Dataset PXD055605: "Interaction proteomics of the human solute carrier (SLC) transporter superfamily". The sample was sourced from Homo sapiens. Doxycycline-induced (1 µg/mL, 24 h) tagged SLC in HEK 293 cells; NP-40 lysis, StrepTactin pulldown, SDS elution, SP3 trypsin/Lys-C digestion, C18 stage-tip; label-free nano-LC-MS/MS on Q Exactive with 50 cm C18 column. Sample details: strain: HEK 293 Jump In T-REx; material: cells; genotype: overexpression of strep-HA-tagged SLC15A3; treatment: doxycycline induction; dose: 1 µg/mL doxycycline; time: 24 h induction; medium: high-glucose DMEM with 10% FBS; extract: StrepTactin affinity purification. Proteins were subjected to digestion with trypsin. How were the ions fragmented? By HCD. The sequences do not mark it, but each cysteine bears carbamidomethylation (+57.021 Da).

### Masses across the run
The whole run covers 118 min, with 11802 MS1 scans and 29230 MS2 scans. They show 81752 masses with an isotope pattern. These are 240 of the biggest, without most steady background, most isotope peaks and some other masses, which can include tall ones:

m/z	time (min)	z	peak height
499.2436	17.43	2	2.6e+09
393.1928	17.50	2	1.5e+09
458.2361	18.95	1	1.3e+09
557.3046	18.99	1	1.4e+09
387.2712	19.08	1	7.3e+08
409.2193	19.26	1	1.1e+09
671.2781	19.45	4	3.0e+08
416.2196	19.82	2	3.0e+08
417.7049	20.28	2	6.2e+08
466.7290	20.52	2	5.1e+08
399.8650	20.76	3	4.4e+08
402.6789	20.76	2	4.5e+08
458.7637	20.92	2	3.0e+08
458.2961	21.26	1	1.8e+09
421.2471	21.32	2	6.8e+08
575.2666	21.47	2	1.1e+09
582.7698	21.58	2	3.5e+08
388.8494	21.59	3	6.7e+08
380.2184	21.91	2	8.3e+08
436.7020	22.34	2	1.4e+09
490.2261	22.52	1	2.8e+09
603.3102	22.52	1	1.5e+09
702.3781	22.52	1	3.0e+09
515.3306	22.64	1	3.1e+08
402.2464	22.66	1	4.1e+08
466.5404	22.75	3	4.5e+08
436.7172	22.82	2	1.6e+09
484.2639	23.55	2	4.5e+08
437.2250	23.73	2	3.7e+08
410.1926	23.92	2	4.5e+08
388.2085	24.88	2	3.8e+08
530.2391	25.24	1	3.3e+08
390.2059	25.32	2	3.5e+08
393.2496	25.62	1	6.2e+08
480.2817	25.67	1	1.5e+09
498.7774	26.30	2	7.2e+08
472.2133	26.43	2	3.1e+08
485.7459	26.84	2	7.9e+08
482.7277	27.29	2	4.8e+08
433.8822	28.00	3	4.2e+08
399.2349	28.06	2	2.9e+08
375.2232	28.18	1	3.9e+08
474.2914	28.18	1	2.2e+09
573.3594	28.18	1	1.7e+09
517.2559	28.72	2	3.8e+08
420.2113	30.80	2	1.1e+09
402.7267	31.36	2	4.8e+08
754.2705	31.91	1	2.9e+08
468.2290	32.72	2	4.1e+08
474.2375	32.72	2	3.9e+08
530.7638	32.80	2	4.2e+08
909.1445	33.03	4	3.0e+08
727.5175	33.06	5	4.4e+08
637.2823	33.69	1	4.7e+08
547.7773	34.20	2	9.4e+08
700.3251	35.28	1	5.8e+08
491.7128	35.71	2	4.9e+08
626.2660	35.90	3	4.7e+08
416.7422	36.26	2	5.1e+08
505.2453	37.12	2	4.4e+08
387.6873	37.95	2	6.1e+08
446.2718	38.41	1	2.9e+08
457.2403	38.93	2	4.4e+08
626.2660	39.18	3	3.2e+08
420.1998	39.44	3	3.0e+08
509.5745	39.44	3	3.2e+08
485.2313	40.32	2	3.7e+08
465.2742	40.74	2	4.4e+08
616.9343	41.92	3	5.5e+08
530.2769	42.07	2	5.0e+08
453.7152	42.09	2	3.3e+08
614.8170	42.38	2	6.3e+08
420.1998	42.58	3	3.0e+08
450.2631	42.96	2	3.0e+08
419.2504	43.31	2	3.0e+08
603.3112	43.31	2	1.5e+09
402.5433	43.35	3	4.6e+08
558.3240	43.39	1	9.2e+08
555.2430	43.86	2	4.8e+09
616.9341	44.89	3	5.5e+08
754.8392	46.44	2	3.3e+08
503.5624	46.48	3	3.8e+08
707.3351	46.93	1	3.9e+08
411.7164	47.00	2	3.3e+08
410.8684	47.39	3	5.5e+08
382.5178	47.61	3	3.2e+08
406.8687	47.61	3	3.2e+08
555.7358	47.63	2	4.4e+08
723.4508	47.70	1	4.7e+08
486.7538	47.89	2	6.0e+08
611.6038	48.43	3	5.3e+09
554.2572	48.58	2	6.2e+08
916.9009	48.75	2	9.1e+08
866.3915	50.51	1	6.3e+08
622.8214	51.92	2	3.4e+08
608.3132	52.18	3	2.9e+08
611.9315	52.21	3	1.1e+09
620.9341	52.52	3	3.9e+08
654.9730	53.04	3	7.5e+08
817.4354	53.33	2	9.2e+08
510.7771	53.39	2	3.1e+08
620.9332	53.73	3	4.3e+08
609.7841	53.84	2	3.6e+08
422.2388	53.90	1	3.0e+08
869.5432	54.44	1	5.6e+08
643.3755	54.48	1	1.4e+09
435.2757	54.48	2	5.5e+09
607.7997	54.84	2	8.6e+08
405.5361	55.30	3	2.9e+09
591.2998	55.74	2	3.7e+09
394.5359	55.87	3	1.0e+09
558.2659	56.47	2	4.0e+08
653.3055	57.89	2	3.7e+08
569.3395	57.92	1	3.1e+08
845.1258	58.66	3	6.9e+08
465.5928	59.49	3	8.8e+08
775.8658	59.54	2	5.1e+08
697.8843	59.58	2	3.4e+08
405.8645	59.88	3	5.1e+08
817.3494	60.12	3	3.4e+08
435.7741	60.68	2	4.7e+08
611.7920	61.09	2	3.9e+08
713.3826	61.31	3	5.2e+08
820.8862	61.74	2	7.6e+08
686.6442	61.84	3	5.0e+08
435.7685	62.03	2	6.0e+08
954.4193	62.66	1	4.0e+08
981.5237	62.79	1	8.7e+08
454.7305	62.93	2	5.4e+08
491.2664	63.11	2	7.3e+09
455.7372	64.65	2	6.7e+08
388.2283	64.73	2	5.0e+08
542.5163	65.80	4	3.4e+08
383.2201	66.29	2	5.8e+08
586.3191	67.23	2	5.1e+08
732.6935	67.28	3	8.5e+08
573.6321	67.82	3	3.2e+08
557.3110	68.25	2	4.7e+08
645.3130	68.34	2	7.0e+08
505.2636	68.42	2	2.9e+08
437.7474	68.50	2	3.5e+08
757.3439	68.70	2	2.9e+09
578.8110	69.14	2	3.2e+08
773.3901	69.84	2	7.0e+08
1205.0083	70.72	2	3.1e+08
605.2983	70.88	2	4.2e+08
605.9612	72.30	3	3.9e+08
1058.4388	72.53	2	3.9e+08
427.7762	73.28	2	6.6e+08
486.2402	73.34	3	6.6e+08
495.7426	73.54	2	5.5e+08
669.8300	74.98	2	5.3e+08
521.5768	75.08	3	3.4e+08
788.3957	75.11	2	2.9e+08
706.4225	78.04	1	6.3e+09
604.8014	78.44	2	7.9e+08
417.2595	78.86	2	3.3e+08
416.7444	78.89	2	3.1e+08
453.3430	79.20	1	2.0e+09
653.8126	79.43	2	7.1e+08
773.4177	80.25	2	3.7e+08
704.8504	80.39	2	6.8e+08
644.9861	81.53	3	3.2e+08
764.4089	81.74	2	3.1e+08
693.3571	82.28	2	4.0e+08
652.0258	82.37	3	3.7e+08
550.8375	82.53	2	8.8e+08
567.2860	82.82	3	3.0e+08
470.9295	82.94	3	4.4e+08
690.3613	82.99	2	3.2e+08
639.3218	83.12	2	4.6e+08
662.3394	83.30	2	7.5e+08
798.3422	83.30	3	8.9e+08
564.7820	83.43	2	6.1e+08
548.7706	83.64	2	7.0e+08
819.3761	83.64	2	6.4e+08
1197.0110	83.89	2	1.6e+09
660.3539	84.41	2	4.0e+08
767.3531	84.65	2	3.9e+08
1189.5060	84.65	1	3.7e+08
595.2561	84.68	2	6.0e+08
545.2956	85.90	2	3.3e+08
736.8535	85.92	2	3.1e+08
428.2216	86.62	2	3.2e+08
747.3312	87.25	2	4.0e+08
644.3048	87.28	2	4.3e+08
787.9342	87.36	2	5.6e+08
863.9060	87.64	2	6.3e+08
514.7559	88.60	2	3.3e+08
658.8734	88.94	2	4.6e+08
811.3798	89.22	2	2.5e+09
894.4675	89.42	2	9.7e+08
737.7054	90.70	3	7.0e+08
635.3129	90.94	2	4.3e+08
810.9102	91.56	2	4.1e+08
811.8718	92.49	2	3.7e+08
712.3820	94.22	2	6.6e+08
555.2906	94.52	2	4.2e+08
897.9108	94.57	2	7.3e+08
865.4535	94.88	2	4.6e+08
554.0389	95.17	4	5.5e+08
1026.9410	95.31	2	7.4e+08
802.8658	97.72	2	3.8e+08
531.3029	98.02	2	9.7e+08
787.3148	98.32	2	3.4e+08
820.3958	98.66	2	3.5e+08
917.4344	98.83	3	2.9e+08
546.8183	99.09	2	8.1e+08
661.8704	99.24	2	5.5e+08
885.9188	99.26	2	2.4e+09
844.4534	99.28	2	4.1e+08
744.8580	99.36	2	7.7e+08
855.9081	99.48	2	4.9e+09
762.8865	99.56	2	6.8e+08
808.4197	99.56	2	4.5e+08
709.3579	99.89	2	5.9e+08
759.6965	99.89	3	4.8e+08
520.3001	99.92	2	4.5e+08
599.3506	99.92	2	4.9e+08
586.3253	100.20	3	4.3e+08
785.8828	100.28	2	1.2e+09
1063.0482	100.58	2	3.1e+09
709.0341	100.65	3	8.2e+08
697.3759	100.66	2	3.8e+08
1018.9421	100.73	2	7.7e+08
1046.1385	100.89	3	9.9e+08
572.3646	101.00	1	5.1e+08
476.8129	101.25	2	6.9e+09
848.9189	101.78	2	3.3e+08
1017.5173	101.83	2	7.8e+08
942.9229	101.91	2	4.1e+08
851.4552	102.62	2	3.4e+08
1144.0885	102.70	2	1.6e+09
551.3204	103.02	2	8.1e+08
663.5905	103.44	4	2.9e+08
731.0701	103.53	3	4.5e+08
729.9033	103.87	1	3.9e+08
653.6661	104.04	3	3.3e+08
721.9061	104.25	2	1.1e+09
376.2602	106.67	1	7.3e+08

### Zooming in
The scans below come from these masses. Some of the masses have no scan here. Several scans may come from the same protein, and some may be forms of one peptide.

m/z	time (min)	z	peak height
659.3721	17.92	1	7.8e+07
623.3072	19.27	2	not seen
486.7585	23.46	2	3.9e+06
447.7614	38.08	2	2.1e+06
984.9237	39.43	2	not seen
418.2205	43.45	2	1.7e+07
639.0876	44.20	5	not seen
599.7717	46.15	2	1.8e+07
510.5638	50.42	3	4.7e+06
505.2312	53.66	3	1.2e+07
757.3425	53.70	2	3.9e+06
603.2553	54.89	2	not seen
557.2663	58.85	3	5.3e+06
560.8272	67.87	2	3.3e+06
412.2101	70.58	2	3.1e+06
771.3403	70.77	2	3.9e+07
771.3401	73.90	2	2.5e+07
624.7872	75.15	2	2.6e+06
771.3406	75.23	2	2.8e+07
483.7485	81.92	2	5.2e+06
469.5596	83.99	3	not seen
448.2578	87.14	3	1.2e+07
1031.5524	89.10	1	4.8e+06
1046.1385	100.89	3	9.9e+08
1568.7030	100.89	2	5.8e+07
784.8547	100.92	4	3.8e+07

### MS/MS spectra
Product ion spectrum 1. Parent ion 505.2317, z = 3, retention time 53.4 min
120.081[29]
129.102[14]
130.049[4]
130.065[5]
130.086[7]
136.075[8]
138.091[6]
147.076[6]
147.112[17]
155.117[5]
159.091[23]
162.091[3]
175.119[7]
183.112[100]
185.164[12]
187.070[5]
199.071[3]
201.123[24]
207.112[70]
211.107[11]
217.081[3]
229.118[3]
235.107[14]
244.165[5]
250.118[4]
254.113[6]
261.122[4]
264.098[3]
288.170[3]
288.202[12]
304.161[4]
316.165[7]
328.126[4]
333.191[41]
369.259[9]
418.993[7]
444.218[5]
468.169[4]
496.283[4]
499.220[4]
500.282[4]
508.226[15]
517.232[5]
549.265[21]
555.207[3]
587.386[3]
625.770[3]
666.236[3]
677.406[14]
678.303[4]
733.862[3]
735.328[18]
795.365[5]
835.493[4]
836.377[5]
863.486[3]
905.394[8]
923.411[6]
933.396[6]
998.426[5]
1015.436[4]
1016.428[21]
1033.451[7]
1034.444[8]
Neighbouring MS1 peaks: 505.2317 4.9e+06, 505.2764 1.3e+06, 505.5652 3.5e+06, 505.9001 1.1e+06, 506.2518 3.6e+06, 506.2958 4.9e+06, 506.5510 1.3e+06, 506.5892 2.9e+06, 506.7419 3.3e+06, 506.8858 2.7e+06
What each peak is: y1 147.112 | y2 333.191 | y4 549.265 | y6 735.328 | y8 923.411 | b2 229.118 | b6 678.303 | b8 836.377 | y1-H2O 129.102 | y1-NH3 130.086 | y2-NH3 316.165 | y3-H2O 444.218 | y8-H2O 905.394 | y9-H2O 1033.451 | y9-H2O 2+ 517.232 | b2-H2O 211.107 | b10-H2O 1034.444 | a2 201.123 | immonium F 120.081 | immonium W 159.091
Peptide call: EVSFQSTGESEWK
Posterior probability: 99%
Also possible: none
Protein: Complement component 1 Q subcomponent-binding protein, mitochondrial (C1QBP, Q07021)

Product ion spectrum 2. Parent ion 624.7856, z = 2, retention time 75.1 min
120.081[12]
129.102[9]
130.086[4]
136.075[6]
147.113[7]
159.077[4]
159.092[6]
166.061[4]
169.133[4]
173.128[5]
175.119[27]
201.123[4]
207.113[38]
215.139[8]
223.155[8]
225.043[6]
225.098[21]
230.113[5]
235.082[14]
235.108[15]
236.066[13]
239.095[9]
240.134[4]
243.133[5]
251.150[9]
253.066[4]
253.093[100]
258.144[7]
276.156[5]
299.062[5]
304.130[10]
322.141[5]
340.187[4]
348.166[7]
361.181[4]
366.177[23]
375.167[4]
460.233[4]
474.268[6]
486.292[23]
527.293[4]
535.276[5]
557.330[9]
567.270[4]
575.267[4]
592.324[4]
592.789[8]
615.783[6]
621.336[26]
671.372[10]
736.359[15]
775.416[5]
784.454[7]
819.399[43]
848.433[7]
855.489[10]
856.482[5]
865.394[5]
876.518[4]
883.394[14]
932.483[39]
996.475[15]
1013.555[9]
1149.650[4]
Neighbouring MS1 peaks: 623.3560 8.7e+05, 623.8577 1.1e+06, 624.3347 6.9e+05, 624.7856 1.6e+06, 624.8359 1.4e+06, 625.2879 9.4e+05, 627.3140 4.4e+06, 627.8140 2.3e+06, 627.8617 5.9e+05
What each peak is: y1 175.119 | y3 361.181 | y4 474.268 | y5 621.336 | y6 736.359 | y7 883.394 | y8 996.475 | y9 2+ 567.270 | b2 253.093 | b3 366.177 | y7-CH4SO 819.399 | y7-H2O 865.394 | y8-CH4SO 932.483 | y9-CH4SO 2+ 535.276 | b2-H2O 235.082 | b3-H2O 348.166 | a2 225.098 | precursor-CH4SO 2+ 592.789 | precursor-H2O 2+ 615.783 | HL-CO internal 223.155 | HL internal 251.150 | immonium F 120.081
Peptide call: DHLM[+15.9949]DFLADR
Posterior probability: 99%
Also possible: none
Protein: Complement component 1 Q subcomponent-binding protein, mitochondrial (C1QBP, Q07021)

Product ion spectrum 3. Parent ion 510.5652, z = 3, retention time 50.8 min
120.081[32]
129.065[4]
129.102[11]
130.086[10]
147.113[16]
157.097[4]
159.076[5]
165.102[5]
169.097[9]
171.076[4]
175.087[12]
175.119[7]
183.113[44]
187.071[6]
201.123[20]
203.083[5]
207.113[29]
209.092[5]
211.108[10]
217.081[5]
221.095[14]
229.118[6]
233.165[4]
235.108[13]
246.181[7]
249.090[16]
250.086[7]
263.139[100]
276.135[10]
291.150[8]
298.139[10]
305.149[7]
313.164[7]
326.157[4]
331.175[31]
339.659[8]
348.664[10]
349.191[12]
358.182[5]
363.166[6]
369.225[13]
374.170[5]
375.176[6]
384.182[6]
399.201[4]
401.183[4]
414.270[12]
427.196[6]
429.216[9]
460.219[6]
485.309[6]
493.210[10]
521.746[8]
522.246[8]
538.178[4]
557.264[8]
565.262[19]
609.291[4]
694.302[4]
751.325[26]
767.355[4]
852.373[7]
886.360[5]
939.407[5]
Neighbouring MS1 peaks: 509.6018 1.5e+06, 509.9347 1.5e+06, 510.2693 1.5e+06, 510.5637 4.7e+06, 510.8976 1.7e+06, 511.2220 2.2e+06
Against scan 1, this peptide measures about 16.00 Da heavier. Shared peaks include that scan's b2 and y1. Moved by the same mass: scan 1's y2 to 349.191, y4 to 565.262, y6 to 751.325, y8 to 939.407.
What each peak is: y1 147.113 | y2 349.191 | y4 565.262 | y5 694.302 | y6 751.325 | y7 852.373 | y8 939.407 | b2 229.118 | y1-H2O 129.102 | y1-NH3 130.086 | y2-H2O 331.175 | y3-H2O 460.219 | b2-H2O 211.108 | b3-H2O 298.139 | a2 201.123 | SFQ internal 363.166 | QSTG internal 374.170 | immonium F 120.081
Peptide call: EVSFQSTGESEW[+15.9949]K
Posterior probability: 90%
Also possible: none
Protein: Complement component 1 Q subcomponent-binding protein, mitochondrial (C1QBP, Q07021)

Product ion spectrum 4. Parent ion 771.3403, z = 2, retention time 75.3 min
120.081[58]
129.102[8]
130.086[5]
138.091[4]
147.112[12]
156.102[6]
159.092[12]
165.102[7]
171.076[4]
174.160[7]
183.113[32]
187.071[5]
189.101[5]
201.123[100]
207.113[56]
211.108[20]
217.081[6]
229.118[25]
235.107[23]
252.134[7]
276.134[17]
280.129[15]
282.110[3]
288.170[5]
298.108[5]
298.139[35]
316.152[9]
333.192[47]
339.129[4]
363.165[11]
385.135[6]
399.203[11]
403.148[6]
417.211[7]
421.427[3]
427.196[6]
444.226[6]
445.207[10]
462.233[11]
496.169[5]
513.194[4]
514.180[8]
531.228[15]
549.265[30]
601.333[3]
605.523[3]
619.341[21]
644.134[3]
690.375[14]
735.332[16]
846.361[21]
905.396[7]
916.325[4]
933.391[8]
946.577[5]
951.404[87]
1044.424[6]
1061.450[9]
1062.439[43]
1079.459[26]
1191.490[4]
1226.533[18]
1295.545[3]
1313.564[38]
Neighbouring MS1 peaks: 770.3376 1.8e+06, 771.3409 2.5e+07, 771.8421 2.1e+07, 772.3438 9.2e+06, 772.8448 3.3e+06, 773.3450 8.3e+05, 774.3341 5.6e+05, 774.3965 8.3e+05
Compared with scan 1, the neutral mass is about 27.99 Da heavier. Shared peaks include that scan's b2, y1, y2, y4 and y6. Moved by the same mass: scan 1's y8 to 951.404.
What each peak is: y1 147.112 | y2 333.192 | y3 462.233 | y4 549.265 | y6 735.332 | y8 951.404 | y9 1079.459 | y10 1226.533 | y11 1313.564 | b2 229.118 | b3 316.152 | y1-H2O 129.102 | y1-NH3 130.086 | y3-H2O 444.226 | y8-H2O 933.391 | y9-H2O 1061.450 | y9-H2O 2+ 531.228 | y11-H2O 1295.545 | b2-H2O 211.108 | b3-H2O 298.139 | b4-H2O 445.207 | b8-H2O 846.361 | b10-H2O 1062.439 | b11-H2O 1191.490 | a2 201.123 | T[+27.9949]G internal 187.071 | SF-CO internal 207.113 | ST[+27.9949] internal 217.081 | SF internal 235.107 | FQ internal 276.134 | SFQ internal 363.165 | ST[+27.9949]GE internal 403.148 | immonium F 120.081 | immonium W 159.092
Peptide call: EVSFQST[+27.9949]GESEWK
Posterior probability: 55%
Also possible: EVSFQS[+27.9949]TGESEWK - 30%
Protein: Complement component 1 Q subcomponent-binding protein, mitochondrial (C1QBP, Q07021)

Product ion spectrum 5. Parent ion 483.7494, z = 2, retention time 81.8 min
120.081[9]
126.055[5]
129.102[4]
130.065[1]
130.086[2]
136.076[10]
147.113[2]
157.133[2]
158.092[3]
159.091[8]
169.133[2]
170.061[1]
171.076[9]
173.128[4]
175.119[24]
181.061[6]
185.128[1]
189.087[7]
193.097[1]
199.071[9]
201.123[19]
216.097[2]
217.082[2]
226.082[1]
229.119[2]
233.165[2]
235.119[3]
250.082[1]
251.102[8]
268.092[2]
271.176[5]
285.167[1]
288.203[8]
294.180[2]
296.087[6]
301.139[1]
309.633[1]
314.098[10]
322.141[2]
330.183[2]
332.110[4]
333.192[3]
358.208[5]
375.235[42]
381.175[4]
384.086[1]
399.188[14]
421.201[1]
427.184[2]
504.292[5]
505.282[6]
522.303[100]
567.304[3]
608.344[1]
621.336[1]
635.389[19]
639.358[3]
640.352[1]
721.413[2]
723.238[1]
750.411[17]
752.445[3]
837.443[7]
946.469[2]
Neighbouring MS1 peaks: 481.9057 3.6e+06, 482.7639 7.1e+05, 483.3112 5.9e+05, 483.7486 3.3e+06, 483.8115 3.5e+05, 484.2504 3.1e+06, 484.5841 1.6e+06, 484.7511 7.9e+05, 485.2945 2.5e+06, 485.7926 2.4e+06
What each peak is: y1 175.119 | y2 288.203 | y3 375.235 | y4 522.303 | y5 635.389 | y6 750.411 | y7 837.443 | b2 217.082 | b3 332.110 | y1-NH3 158.092 | y2-NH3 271.176 | y3-NH3 358.208 | y4-H2O 504.292 | y4-NH3 505.282 | b2-H2O 199.071 | b3-H2O 314.098 | b4-H2O 427.184 | a2 189.087 | SI-CO internal 173.128 | SI internal 201.123 | DI internal 229.119 | immonium F 120.081
Peptide call: ESDIFSIR
Posterior probability: 99%
Also possible: none
Protein: Complement component 1 Q subcomponent-binding protein, mitochondrial (C1QBP, Q07021)

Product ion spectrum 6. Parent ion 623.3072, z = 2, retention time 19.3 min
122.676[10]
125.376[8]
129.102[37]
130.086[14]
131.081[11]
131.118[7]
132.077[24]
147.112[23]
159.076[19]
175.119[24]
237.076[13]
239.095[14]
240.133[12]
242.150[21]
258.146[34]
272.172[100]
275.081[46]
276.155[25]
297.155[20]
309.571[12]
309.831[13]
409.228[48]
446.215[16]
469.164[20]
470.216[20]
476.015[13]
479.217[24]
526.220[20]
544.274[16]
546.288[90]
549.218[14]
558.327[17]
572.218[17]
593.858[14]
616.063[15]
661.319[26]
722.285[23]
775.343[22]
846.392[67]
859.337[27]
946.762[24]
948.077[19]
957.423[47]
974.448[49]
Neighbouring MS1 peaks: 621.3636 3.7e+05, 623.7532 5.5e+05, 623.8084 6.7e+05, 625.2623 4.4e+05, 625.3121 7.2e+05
What each peak is: y1 175.119 | y2 272.172 | y3 409.228 | y4 546.288 | y5 661.319 | y7 846.392 | y9 2+ 544.274 | b2 159.076 | b9 974.448 | b9-NH3 957.423 | b9-NH3 2+ 479.217 | a2 131.081 | IQ internal 242.150
Peptide call: SAIQANDHHPR
Posterior probability: 99%
Also possible: none
Protein: Cationic amino acid transporter 2 (SLC7A2, P52569)

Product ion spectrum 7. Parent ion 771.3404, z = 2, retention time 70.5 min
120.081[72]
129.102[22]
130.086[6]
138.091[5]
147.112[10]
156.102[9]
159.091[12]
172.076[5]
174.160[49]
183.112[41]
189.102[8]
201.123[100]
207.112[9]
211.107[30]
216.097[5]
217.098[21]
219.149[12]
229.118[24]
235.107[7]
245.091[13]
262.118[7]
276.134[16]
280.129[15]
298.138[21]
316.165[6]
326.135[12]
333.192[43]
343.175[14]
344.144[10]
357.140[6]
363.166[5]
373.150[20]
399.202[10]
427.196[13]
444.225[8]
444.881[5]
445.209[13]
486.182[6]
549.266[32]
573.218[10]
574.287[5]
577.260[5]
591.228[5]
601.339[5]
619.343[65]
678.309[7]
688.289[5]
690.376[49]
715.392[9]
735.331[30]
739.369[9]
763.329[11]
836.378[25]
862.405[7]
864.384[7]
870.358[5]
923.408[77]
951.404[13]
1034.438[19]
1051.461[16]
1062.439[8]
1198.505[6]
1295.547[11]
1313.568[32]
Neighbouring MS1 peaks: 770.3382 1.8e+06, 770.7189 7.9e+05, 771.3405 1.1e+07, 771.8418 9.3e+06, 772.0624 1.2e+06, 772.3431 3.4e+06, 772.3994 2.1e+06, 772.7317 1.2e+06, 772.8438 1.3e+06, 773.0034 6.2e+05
Relative to scan 1, this peptide measures about 27.99 Da heavier. Shared peaks include scan 1's b2, y1, y2, y4, y6 and y8.
What each peak is: y1 147.112 | y2 333.192 | y4 549.266 | y5 678.309 | y6 735.331 | y7 836.378 | y8 923.408 | y9 1051.461 | y11 1313.568 | b2 229.118 | b3 344.144 | y1-H2O 129.102 | y1-NH3 130.086 | y2-NH3 316.165 | y3-H2O 444.225 | y3-NH3 445.209 | y9-NH3 1034.438 | y11-H2O 1295.547 | b2-H2O 211.107 | b3-H2O 326.135 | b6-H2O 688.289 | b10-H2O 1062.439 | a2 201.123 | QS internal 216.097 | FQ internal 276.134 | FQS internal 363.166 | immonium F 120.081 | immonium W 159.091
Peptide call: EVS[+27.9949]FQSTGESEWK
Posterior probability: 90%
Also possible: none
Protein: Complement component 1 Q subcomponent-binding protein, mitochondrial (C1QBP, Q07021)

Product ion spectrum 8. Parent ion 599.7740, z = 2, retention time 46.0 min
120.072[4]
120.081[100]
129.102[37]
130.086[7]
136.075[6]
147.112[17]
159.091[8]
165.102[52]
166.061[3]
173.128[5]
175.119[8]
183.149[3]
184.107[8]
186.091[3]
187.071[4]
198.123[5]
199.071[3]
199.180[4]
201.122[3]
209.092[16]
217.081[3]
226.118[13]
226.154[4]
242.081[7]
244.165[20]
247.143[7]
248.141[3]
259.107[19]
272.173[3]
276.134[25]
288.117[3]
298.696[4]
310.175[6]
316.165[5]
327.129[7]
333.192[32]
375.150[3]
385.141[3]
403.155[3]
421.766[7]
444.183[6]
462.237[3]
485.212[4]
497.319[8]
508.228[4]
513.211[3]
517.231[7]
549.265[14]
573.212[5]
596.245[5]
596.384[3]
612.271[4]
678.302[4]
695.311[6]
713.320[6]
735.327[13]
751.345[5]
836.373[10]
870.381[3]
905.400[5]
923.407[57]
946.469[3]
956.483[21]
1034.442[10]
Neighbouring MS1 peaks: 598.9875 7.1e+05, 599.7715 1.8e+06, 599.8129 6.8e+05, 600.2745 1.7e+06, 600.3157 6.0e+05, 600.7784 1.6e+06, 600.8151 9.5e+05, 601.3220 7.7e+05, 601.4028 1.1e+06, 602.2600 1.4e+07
Against scan 1, the neutral mass is about 315.14 Da lighter. Shared peaks include that scan's y1, y2, y4, y6 and y8.
What each peak is: y1 147.112 | y2 333.192 | y3 462.237 | y4 549.265 | y5 678.302 | y6 735.327 | y7 836.373 | y8 923.407 | b2 276.134 | y1-H2O 129.102 | y1-NH3 130.086 | y2-NH3 316.165 | y8-H2O 905.400 | y9-H2O 2+ 517.231 | b2-NH3 259.107 | a2 248.141 | GE internal 187.071 | ES-H2O internal 199.071 | ES internal 217.081 | TGE internal 288.117 | STGE internal 375.150 | immonium F 120.081 | immonium W 159.091
Peptide call: FQSTGESEWK
Posterior probability: 99%
Also possible: none
Protein: Complement component 1 Q subcomponent-binding protein, mitochondrial (C1QBP, Q07021)

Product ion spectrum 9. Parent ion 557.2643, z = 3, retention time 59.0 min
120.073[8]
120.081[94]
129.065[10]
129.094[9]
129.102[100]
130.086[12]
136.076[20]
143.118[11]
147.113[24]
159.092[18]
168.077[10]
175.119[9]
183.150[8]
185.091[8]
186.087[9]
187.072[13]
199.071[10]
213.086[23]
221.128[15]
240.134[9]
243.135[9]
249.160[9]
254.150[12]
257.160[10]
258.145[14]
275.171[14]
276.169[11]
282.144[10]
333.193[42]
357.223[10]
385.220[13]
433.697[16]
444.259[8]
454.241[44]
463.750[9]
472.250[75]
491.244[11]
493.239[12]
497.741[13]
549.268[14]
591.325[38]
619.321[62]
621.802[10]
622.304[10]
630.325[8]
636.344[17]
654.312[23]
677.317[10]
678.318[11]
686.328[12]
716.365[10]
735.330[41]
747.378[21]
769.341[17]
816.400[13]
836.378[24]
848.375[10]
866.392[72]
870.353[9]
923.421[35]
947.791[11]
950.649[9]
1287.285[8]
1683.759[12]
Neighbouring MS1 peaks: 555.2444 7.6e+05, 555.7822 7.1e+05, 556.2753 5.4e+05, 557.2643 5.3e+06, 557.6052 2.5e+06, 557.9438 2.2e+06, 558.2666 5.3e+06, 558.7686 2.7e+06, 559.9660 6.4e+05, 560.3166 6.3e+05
Compared with scan 1, the neutral mass is about 156.10 Da heavier. The peaks in common include that scan's y1, y2, y4, y6 and y8. Moved by the same mass: that scan's b2 to 385.220 (b3 here).
What each peak is: y1 147.113 | y2 333.193 | y4 549.268 | y5 678.318 | y6 735.330 | y7 836.378 | y8 923.421 | b3 385.220 | b4 472.250 | b5 619.321 | b6 747.378 | y1-H2O 129.102 | y1-NH3 130.086 | b4-H2O 454.241 | b7-H2O 816.400 | a3 357.223 | a4 444.259 | a5 591.325 | GE internal 187.072 | immonium F 120.081 | immonium W 159.092
Peptide call: REVSFQSTGESEWK
Posterior probability: 99%
Also possible: none
Protein: Complement component 1 Q subcomponent-binding protein, mitochondrial (C1QBP, Q07021)

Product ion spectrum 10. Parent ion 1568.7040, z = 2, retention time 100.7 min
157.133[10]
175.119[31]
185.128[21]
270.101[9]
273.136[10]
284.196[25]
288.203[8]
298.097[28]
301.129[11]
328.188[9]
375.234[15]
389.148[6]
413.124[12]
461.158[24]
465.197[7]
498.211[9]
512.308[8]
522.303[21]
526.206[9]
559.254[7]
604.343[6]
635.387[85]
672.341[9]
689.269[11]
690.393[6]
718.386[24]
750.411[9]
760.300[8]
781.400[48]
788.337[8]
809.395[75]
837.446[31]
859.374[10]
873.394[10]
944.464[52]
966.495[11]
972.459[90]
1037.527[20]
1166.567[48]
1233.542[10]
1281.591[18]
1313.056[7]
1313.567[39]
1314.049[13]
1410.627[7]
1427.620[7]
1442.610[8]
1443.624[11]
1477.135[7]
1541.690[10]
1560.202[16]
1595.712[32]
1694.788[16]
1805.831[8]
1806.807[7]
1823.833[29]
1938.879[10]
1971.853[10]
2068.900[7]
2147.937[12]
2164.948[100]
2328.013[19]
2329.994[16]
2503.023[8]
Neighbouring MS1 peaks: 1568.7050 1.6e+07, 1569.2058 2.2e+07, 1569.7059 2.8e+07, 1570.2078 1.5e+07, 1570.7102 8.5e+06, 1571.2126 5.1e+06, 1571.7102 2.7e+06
Relative to scan 5, the neutral mass is about 2169.91 Da heavier. Shared peaks include that scan's y1, y2, y3, y4, y5, y6 and y7.
What each peak is: y1 175.119 | y2 288.203 | y3 375.234 | y4 522.303 | y5 635.387 | y6 750.411 | y7 837.446 | y8 966.495 | y9 1037.527 | y10 1166.567 | y11 1281.591 | y12 1410.627 | y14 1595.712 | y15 1694.788 | y16 1823.833 | y19 2164.948 | y20 2328.013 | y22 2+ 1313.056 | b2 185.128 | b3 284.196 | b5 512.308 | b6 672.341 | b7 809.395 | b8 972.459 | b11 1313.567 | b12 1442.610 | b13 1541.690 | y16-H2O 1805.831 | y16-NH3 1806.807 | y19-NH3 2147.937 | a2 157.133 | a7 781.400 | a8 944.464 | precursor-NH3 2+ 1560.202 | CH-CO internal 270.101 | HY-CO internal 273.136 | CH internal 298.097 | HY internal 301.129 | VLD internal 328.188 | LDC internal 389.148 | DCH internal 413.124 | CHY internal 461.158 | LDCH internal 526.206 | b12 13C 1443.624
Peptide call: ALVLDCHYPEDEVGQEDEAESDIFSIR
Posterior probability: 99%
Also possible: none
Protein: Complement component 1 Q subcomponent-binding protein, mitochondrial (C1QBP, Q07021)

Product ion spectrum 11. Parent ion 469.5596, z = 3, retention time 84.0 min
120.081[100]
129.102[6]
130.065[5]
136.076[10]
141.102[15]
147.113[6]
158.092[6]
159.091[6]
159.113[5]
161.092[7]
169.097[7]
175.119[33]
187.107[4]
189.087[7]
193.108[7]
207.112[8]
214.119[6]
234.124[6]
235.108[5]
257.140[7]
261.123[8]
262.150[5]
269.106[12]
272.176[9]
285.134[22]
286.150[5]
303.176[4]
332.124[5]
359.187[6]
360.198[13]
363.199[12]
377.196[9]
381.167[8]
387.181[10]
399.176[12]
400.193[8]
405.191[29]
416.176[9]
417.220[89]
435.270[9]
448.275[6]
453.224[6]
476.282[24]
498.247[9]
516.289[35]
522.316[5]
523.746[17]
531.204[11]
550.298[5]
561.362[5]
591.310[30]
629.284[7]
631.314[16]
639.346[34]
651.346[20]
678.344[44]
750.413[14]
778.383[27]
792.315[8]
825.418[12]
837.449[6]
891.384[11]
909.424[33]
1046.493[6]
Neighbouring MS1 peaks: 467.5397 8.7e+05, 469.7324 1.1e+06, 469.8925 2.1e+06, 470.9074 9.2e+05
What each peak is: y1 175.119 | y2 303.176 | y3 360.198 | y4 417.220 | y5 516.289 | y6 631.314 | y7 778.383 | y8 909.424 | y9 1046.493 | y9 2+ 523.746 | b2 214.119 | b4 498.247 | b5 629.284 | b7 891.384 | y1-NH3 158.092 | y2-NH3 286.150 | y4-NH3 400.193 | FH-CO internal 257.140 | HM internal 269.106 | FH internal 285.134 | NFH internal 399.176 | FHM internal 416.176 | HMFD internal 531.204 | immonium F 120.081
Peptide call: VNFHMFDVGGQR
Posterior probability: 99%
Also possible: none
Protein: Guanine nucleotide-binding protein G(s) subunit alpha isoforms short (GNAS, P63092) (or a close relative)

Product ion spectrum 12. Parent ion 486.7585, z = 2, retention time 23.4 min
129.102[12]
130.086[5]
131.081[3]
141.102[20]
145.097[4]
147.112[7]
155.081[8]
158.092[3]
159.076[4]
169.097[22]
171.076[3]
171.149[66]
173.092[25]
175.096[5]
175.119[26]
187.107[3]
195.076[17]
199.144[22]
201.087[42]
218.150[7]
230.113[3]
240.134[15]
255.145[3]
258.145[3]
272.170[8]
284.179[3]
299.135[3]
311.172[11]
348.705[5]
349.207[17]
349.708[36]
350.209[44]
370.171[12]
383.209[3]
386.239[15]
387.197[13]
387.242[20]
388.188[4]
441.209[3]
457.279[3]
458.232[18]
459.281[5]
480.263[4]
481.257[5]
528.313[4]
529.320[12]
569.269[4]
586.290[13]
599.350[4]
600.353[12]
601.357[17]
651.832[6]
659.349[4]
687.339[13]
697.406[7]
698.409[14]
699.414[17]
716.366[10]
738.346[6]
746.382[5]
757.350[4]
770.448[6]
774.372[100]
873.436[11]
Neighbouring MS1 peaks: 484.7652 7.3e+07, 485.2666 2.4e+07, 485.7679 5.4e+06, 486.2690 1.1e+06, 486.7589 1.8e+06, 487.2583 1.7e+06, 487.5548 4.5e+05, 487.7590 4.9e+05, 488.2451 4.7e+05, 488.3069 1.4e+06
What each peak is: y1 175.119 | y3 387.197 | y4 458.232 | y5 586.290 | y6 687.339 | y7 774.372 | y8 873.436 | b2 199.144 | y1-NH3 158.092 | y3-NH3 370.171 | y4-NH3 441.209 | y5-NH3 569.269 | y7-NH3 757.350 | a2 171.149
Peptide call: VVSTQAPDR
Posterior probability: 99%
Also possible: none
Protein: GPI-anchor transamidase component GPAA1 (GPAA1, O43292)

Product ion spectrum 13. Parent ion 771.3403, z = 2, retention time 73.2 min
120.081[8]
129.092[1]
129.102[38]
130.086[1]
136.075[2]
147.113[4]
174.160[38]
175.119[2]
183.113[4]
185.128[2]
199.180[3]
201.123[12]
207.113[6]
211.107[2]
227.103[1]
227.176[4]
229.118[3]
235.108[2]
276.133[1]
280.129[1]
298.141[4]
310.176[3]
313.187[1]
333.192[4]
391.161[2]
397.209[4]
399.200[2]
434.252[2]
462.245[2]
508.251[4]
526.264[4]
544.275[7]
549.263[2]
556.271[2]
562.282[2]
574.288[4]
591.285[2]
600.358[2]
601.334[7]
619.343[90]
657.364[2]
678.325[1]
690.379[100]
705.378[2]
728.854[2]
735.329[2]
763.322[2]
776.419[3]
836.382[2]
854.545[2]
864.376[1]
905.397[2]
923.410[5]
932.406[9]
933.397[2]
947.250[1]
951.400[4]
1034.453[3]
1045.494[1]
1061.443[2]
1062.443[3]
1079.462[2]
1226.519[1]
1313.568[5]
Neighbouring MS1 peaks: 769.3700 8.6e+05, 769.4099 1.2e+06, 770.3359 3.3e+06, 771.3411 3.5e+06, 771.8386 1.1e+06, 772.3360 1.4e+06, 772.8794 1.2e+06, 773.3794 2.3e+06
What each peak is: y1 147.113 | y2 333.192 | y4 549.263 | y6 735.329 | y7 836.382 | y8 951.400 | y9 1079.462 | y10 1226.519 | y11 1313.568 | b2 229.118 | b5 591.285 | b8 864.376 | y1-H2O 129.102 | y1-NH3 130.086 | y8-H2O 933.397 | y9-H2O 1061.443 | b2-H2O 211.107 | b3-H2O 298.141 | b10-H2O 1062.443 | a2 201.123 | immonium F 120.081
Peptide call: EVSFQS[+27.9949]TGESEWK
Posterior probability: 45%
Also possible: EVSFQST[+27.9949]GESEWK - 25%
Protein: Complement component 1 Q subcomponent-binding protein, mitochondrial (C1QBP, Q07021), if the peptide is right

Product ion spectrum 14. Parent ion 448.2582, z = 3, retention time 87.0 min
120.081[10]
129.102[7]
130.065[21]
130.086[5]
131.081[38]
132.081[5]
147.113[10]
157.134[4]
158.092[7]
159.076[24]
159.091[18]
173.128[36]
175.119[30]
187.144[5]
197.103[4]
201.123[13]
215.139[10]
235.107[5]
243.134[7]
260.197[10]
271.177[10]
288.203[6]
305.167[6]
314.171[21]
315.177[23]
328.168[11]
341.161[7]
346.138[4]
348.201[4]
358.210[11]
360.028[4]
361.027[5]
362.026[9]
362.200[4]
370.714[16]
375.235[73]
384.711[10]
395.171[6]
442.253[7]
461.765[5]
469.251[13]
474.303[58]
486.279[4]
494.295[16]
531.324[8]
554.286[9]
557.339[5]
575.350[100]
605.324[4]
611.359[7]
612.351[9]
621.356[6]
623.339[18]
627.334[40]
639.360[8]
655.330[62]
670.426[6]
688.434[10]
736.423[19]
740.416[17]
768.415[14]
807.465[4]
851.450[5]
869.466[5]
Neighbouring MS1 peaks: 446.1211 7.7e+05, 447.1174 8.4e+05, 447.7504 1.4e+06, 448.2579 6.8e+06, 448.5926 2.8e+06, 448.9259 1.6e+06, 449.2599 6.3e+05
What each peak is: y1 175.119 | y2 288.203 | y3 375.235 | y4 474.303 | y5 575.350 | y6 688.434 | y11 2+ 621.356 | b2 159.076 | b3 315.177 | b3 2+ 158.092 | b5 469.251 | b6 655.330 | b6 2+ 328.168 | b7 768.415 | b7 2+ 384.711 | b8 869.466 | y2-NH3 271.177 | y3-NH3 358.210 | y5-H2O 557.339 | y6-H2O 670.426 | y11-H2O 2+ 612.351 | b8-H2O 851.450 | a2 131.081 | a6 627.334 | a7 740.416 | precursor-H2O 3+ 442.253 | TV-CO internal 173.128 | LT-CO internal 187.144 | TV internal 201.123 | LT internal 215.139 | PGW internal 341.161 | immonium W 159.091
Peptide call: TGRPGWLTVSLR
Posterior probability: 99%
Also possible: none
Protein: Delta(24)-sterol reductase (DHCR24, Q15392)

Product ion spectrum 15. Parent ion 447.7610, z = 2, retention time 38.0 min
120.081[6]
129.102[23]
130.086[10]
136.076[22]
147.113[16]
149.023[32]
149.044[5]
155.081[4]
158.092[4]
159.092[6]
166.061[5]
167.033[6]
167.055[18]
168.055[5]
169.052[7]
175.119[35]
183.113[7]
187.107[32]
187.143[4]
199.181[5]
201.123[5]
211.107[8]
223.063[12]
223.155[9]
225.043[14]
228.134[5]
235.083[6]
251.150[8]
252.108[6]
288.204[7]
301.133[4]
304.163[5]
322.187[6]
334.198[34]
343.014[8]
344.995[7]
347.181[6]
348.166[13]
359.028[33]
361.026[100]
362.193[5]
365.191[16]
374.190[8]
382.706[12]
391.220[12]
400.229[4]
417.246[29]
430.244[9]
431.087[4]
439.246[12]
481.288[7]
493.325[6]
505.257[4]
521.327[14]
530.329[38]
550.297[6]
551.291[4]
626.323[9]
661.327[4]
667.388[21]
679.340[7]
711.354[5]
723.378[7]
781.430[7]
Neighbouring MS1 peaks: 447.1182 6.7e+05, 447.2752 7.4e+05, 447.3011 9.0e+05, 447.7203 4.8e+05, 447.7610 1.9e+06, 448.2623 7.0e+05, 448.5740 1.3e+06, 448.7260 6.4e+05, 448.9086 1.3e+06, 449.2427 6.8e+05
What each peak is: y1 175.119 | y2 304.163 | y3 417.246 | y4 530.329 | y5 667.388 | y5 2+ 334.198 | y6 781.430 | y6 2+ 391.220 | b2 228.134 | b3 365.191 | y1-NH3 158.092 | y6-NH3 2+ 382.706 | b2-NH3 211.107 | b3-H2O 347.181 | b3-NH3 348.166 | precursor-NH3 2+ 439.246
Peptide call: LNHLLER
Posterior probability: 99%
Also possible: none
Protein: GPI-anchor transamidase component GPAA1 (GPAA1, O43292)

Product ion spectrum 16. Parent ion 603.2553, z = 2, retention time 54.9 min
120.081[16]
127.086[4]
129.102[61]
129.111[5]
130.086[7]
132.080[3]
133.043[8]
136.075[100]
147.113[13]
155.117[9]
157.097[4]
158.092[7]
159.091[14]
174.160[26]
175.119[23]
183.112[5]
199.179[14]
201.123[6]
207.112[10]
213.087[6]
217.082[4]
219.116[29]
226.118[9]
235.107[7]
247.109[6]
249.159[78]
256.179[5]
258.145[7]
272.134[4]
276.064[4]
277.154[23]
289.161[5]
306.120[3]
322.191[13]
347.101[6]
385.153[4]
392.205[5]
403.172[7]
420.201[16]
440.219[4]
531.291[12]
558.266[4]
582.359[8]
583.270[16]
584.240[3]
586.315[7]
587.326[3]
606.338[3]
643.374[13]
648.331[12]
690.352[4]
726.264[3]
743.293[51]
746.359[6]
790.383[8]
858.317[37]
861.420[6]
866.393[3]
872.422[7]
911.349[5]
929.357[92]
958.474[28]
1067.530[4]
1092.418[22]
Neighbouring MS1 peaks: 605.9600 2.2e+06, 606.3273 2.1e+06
What each peak is: y1 175.119 | y2 289.161 | y3 420.201 | y4 583.270 | y5 743.293 | y6 858.317 | y7 929.357 | y8 1092.418 | b2 277.154 | y1-NH3 158.092 | y2-NH3 272.134 | y3-NH3 403.172 | y5-NH3 726.264 | y7-H2O 911.349 | a2 249.159 | YA-CO internal 207.112 | YA internal 235.107 | DC internal 276.064 | ADC internal 347.101 | immonium C(cam) 133.043 | immonium Y 136.075
Peptide call: LYADCYMNR
Posterior probability: 99%
Also possible: none
Protein: Delta(24)-sterol reductase (DHCR24, Q15392)

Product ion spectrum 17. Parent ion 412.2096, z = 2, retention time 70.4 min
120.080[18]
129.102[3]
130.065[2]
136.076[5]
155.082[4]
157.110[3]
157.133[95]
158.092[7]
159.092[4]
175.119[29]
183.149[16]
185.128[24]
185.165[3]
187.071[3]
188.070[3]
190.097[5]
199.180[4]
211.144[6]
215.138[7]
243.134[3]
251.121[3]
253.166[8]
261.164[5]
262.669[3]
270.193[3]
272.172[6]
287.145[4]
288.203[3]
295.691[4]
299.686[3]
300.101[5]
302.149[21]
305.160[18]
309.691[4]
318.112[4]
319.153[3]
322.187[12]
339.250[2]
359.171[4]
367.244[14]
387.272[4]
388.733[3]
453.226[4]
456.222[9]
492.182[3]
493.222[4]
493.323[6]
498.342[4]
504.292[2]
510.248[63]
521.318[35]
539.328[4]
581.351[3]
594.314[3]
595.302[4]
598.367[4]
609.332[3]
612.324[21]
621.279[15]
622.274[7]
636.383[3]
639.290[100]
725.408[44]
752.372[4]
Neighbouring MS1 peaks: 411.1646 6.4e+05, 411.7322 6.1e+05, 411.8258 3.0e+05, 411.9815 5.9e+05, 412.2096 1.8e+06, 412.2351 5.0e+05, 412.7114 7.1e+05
What each peak is: y1 175.119 | y2 322.187 | y3 453.226 | y4 510.248 | y5 639.290 | y6 752.372 | b2 185.128 | y1-H2O 157.110 | y1-NH3 158.092 | y2-NH3 305.160 | y4-NH3 493.222 | y5-H2O 621.279 | a2 157.133 | EG internal 187.071 | LE-CO internal 215.138 | LE internal 243.134 | EGM-H2O internal 300.101 | EGM internal 318.112 | immonium F 120.080
Peptide call: ALEGMFR
Posterior probability: 99%
Also possible: none
Protein: GPI-anchor transamidase component GPAA1 (GPAA1, O43292)

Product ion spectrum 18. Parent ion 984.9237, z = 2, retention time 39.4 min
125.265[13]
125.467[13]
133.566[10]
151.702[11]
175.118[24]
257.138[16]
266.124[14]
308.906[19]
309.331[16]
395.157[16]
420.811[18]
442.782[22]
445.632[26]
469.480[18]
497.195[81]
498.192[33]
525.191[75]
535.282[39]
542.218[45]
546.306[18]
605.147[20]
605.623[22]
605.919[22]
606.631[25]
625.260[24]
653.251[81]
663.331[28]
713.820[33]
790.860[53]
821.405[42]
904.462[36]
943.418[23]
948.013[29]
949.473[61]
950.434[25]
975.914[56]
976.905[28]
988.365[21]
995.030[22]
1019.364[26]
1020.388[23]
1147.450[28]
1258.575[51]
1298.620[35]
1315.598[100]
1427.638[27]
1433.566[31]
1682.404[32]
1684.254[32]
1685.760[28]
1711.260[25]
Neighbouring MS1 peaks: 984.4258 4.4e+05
What each peak is: no assignments
Peptide call: no reliable match

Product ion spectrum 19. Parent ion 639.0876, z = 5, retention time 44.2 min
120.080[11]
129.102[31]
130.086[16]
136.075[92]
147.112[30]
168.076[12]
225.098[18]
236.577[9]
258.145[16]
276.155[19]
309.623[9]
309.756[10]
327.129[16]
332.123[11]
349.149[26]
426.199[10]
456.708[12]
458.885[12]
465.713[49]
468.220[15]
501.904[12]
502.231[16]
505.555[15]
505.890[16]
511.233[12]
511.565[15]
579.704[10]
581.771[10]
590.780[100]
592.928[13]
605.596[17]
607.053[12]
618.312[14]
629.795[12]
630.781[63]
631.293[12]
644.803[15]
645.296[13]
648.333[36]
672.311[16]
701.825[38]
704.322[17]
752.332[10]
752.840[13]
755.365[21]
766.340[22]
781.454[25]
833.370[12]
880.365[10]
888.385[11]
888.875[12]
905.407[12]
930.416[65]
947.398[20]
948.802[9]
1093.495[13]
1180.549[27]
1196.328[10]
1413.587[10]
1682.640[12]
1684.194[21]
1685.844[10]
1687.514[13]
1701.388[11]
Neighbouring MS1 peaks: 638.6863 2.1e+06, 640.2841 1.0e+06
What each peak is: y1 147.112 | y2 276.155 | y6 618.312 | y7 755.365 | y11 1180.549 | y11 2+ 590.780 | y12 2+ 672.311 | b2 225.098 | b11 2+ 644.803 | b12 2+ 701.825 | b12 3+ 468.220 | b13 2+ 766.340 | b13 3+ 511.233 | b15 2+ 888.385 | b24 3+ 905.407 | y1-H2O 129.102 | y1-NH3 130.086 | y2-H2O 258.145 | y11-H2O 2+ 581.771 | PDN internal 327.129 | PDNV internal 426.199 | immonium Y 136.075 | b13 3+ 13C 511.565
Peptide call: HSLEGHLRDENNEEDAYPDNVHAAAEEK as its M+2 isotope
Posterior probability: 90%
Also possible: none
Protein: Cationic amino acid transporter 2 (SLC7A2, P52569)

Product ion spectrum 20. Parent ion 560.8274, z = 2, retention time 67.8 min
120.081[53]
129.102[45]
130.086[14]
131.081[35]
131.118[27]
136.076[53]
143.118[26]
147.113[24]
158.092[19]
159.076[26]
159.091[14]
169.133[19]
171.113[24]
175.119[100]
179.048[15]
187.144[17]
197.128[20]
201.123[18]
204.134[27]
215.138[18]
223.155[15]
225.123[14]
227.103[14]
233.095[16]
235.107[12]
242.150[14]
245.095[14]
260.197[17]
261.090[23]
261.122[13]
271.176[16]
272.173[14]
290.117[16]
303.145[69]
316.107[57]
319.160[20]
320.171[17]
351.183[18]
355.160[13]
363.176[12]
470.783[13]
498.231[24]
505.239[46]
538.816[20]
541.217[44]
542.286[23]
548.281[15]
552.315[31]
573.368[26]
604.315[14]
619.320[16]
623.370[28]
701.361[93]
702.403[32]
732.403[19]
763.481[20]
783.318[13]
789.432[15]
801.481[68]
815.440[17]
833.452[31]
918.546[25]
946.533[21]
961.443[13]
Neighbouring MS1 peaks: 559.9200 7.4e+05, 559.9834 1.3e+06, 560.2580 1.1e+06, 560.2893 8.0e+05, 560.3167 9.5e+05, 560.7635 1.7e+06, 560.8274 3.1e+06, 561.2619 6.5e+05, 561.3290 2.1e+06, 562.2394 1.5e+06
What each peak is: y1 175.119 | y5 573.368 | y7 801.481 | b2 320.171 | b4 548.281 | b5 619.320 | b6 732.403 | b7 833.452 | b8 946.533 | y1-NH3 158.092 | y2-NH3 271.176 | y8-NH3 2+ 470.783 | b2-NH3 303.145 | b7-H2O 815.440 | precursor-NH3 2+ 552.315 | immonium Y 136.076
Peptide call: YRVEALTLR
Posterior probability: 99%
Also possible: none
Protein: GPI-anchor transamidase component GPAA1 (GPAA1, O43292)

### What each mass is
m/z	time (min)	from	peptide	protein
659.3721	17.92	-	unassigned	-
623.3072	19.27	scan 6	SAIQANDHHPR	SLC7A2
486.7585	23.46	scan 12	VVSTQAPDR	GPAA1
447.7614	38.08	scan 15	LNHLLER	GPAA1
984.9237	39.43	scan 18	unassigned	-
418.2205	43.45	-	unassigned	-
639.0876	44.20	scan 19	HSLEGHLRDENNEEDAYPDNVHAAAEEK as its M+2 isotope	SLC7A2
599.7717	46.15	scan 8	FQSTGESEWK	C1QBP
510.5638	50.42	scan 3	EVSFQSTGESEW[+15.9949]K	C1QBP
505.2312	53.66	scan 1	EVSFQSTGESEWK	C1QBP
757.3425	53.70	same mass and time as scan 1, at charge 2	EVSFQSTGESEWK	C1QBP
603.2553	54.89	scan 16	LYADCYMNR	DHCR24
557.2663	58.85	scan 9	REVSFQSTGESEWK	C1QBP
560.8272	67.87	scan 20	YRVEALTLR	GPAA1
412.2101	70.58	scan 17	ALEGMFR	GPAA1
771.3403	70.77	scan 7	EVS[+27.9949]FQSTGESEWK	C1QBP
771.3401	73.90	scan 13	EVSFQS[+27.9949]TGESEWK (only a guess)	C1QBP, if the peptide is right
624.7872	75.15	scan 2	DHLM[+15.9949]DFLADR	C1QBP
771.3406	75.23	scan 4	EVSFQST[+27.9949]GESEWK (site uncertain)	C1QBP
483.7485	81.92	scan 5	ESDIFSIR	C1QBP
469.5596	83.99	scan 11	VNFHMFDVGGQR	GNAS (or a close relative)
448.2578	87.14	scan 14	TGRPGWLTVSLR	DHCR24
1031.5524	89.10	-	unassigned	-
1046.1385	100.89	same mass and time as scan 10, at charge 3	ALVLDCHYPEDEVGQEDEAESDIFSIR	C1QBP
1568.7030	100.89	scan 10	ALVLDCHYPEDEVGQEDEAESDIFSIR	C1QBP
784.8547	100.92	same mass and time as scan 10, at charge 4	ALVLDCHYPEDEVGQEDEAESDIFSIR	C1QBP

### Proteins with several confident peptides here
- Scans 1, 2, 3, 4, 5, 7, 8, 9 and 10: 6 peptides of Complement component 1 Q subcomponent-binding protein, mitochondrial (C1QBP, Q07021). These scans cover residues 181-220 and 237-246 of its 282 residues. Scan 13 may belong here too.
- Scans 6 and 19: 2 peptides of Cationic amino acid transporter 2 (SLC7A2, P52569). These scans cover residues 605-643 of its 658 residues.
- Scans 12, 15, 17 and 20: 4 peptides of GPI-anchor transamidase component GPAA1 (GPAA1, O43292). These scans cover residues 312-320, 338-344, 346-352 and 485-493 of its 621 residues.
- Scans 14 and 16: 2 peptides of Delta(24)-sterol reductase (DHCR24, Q15392). These scans cover residues 92-103 and 470-478 of its 516 residues.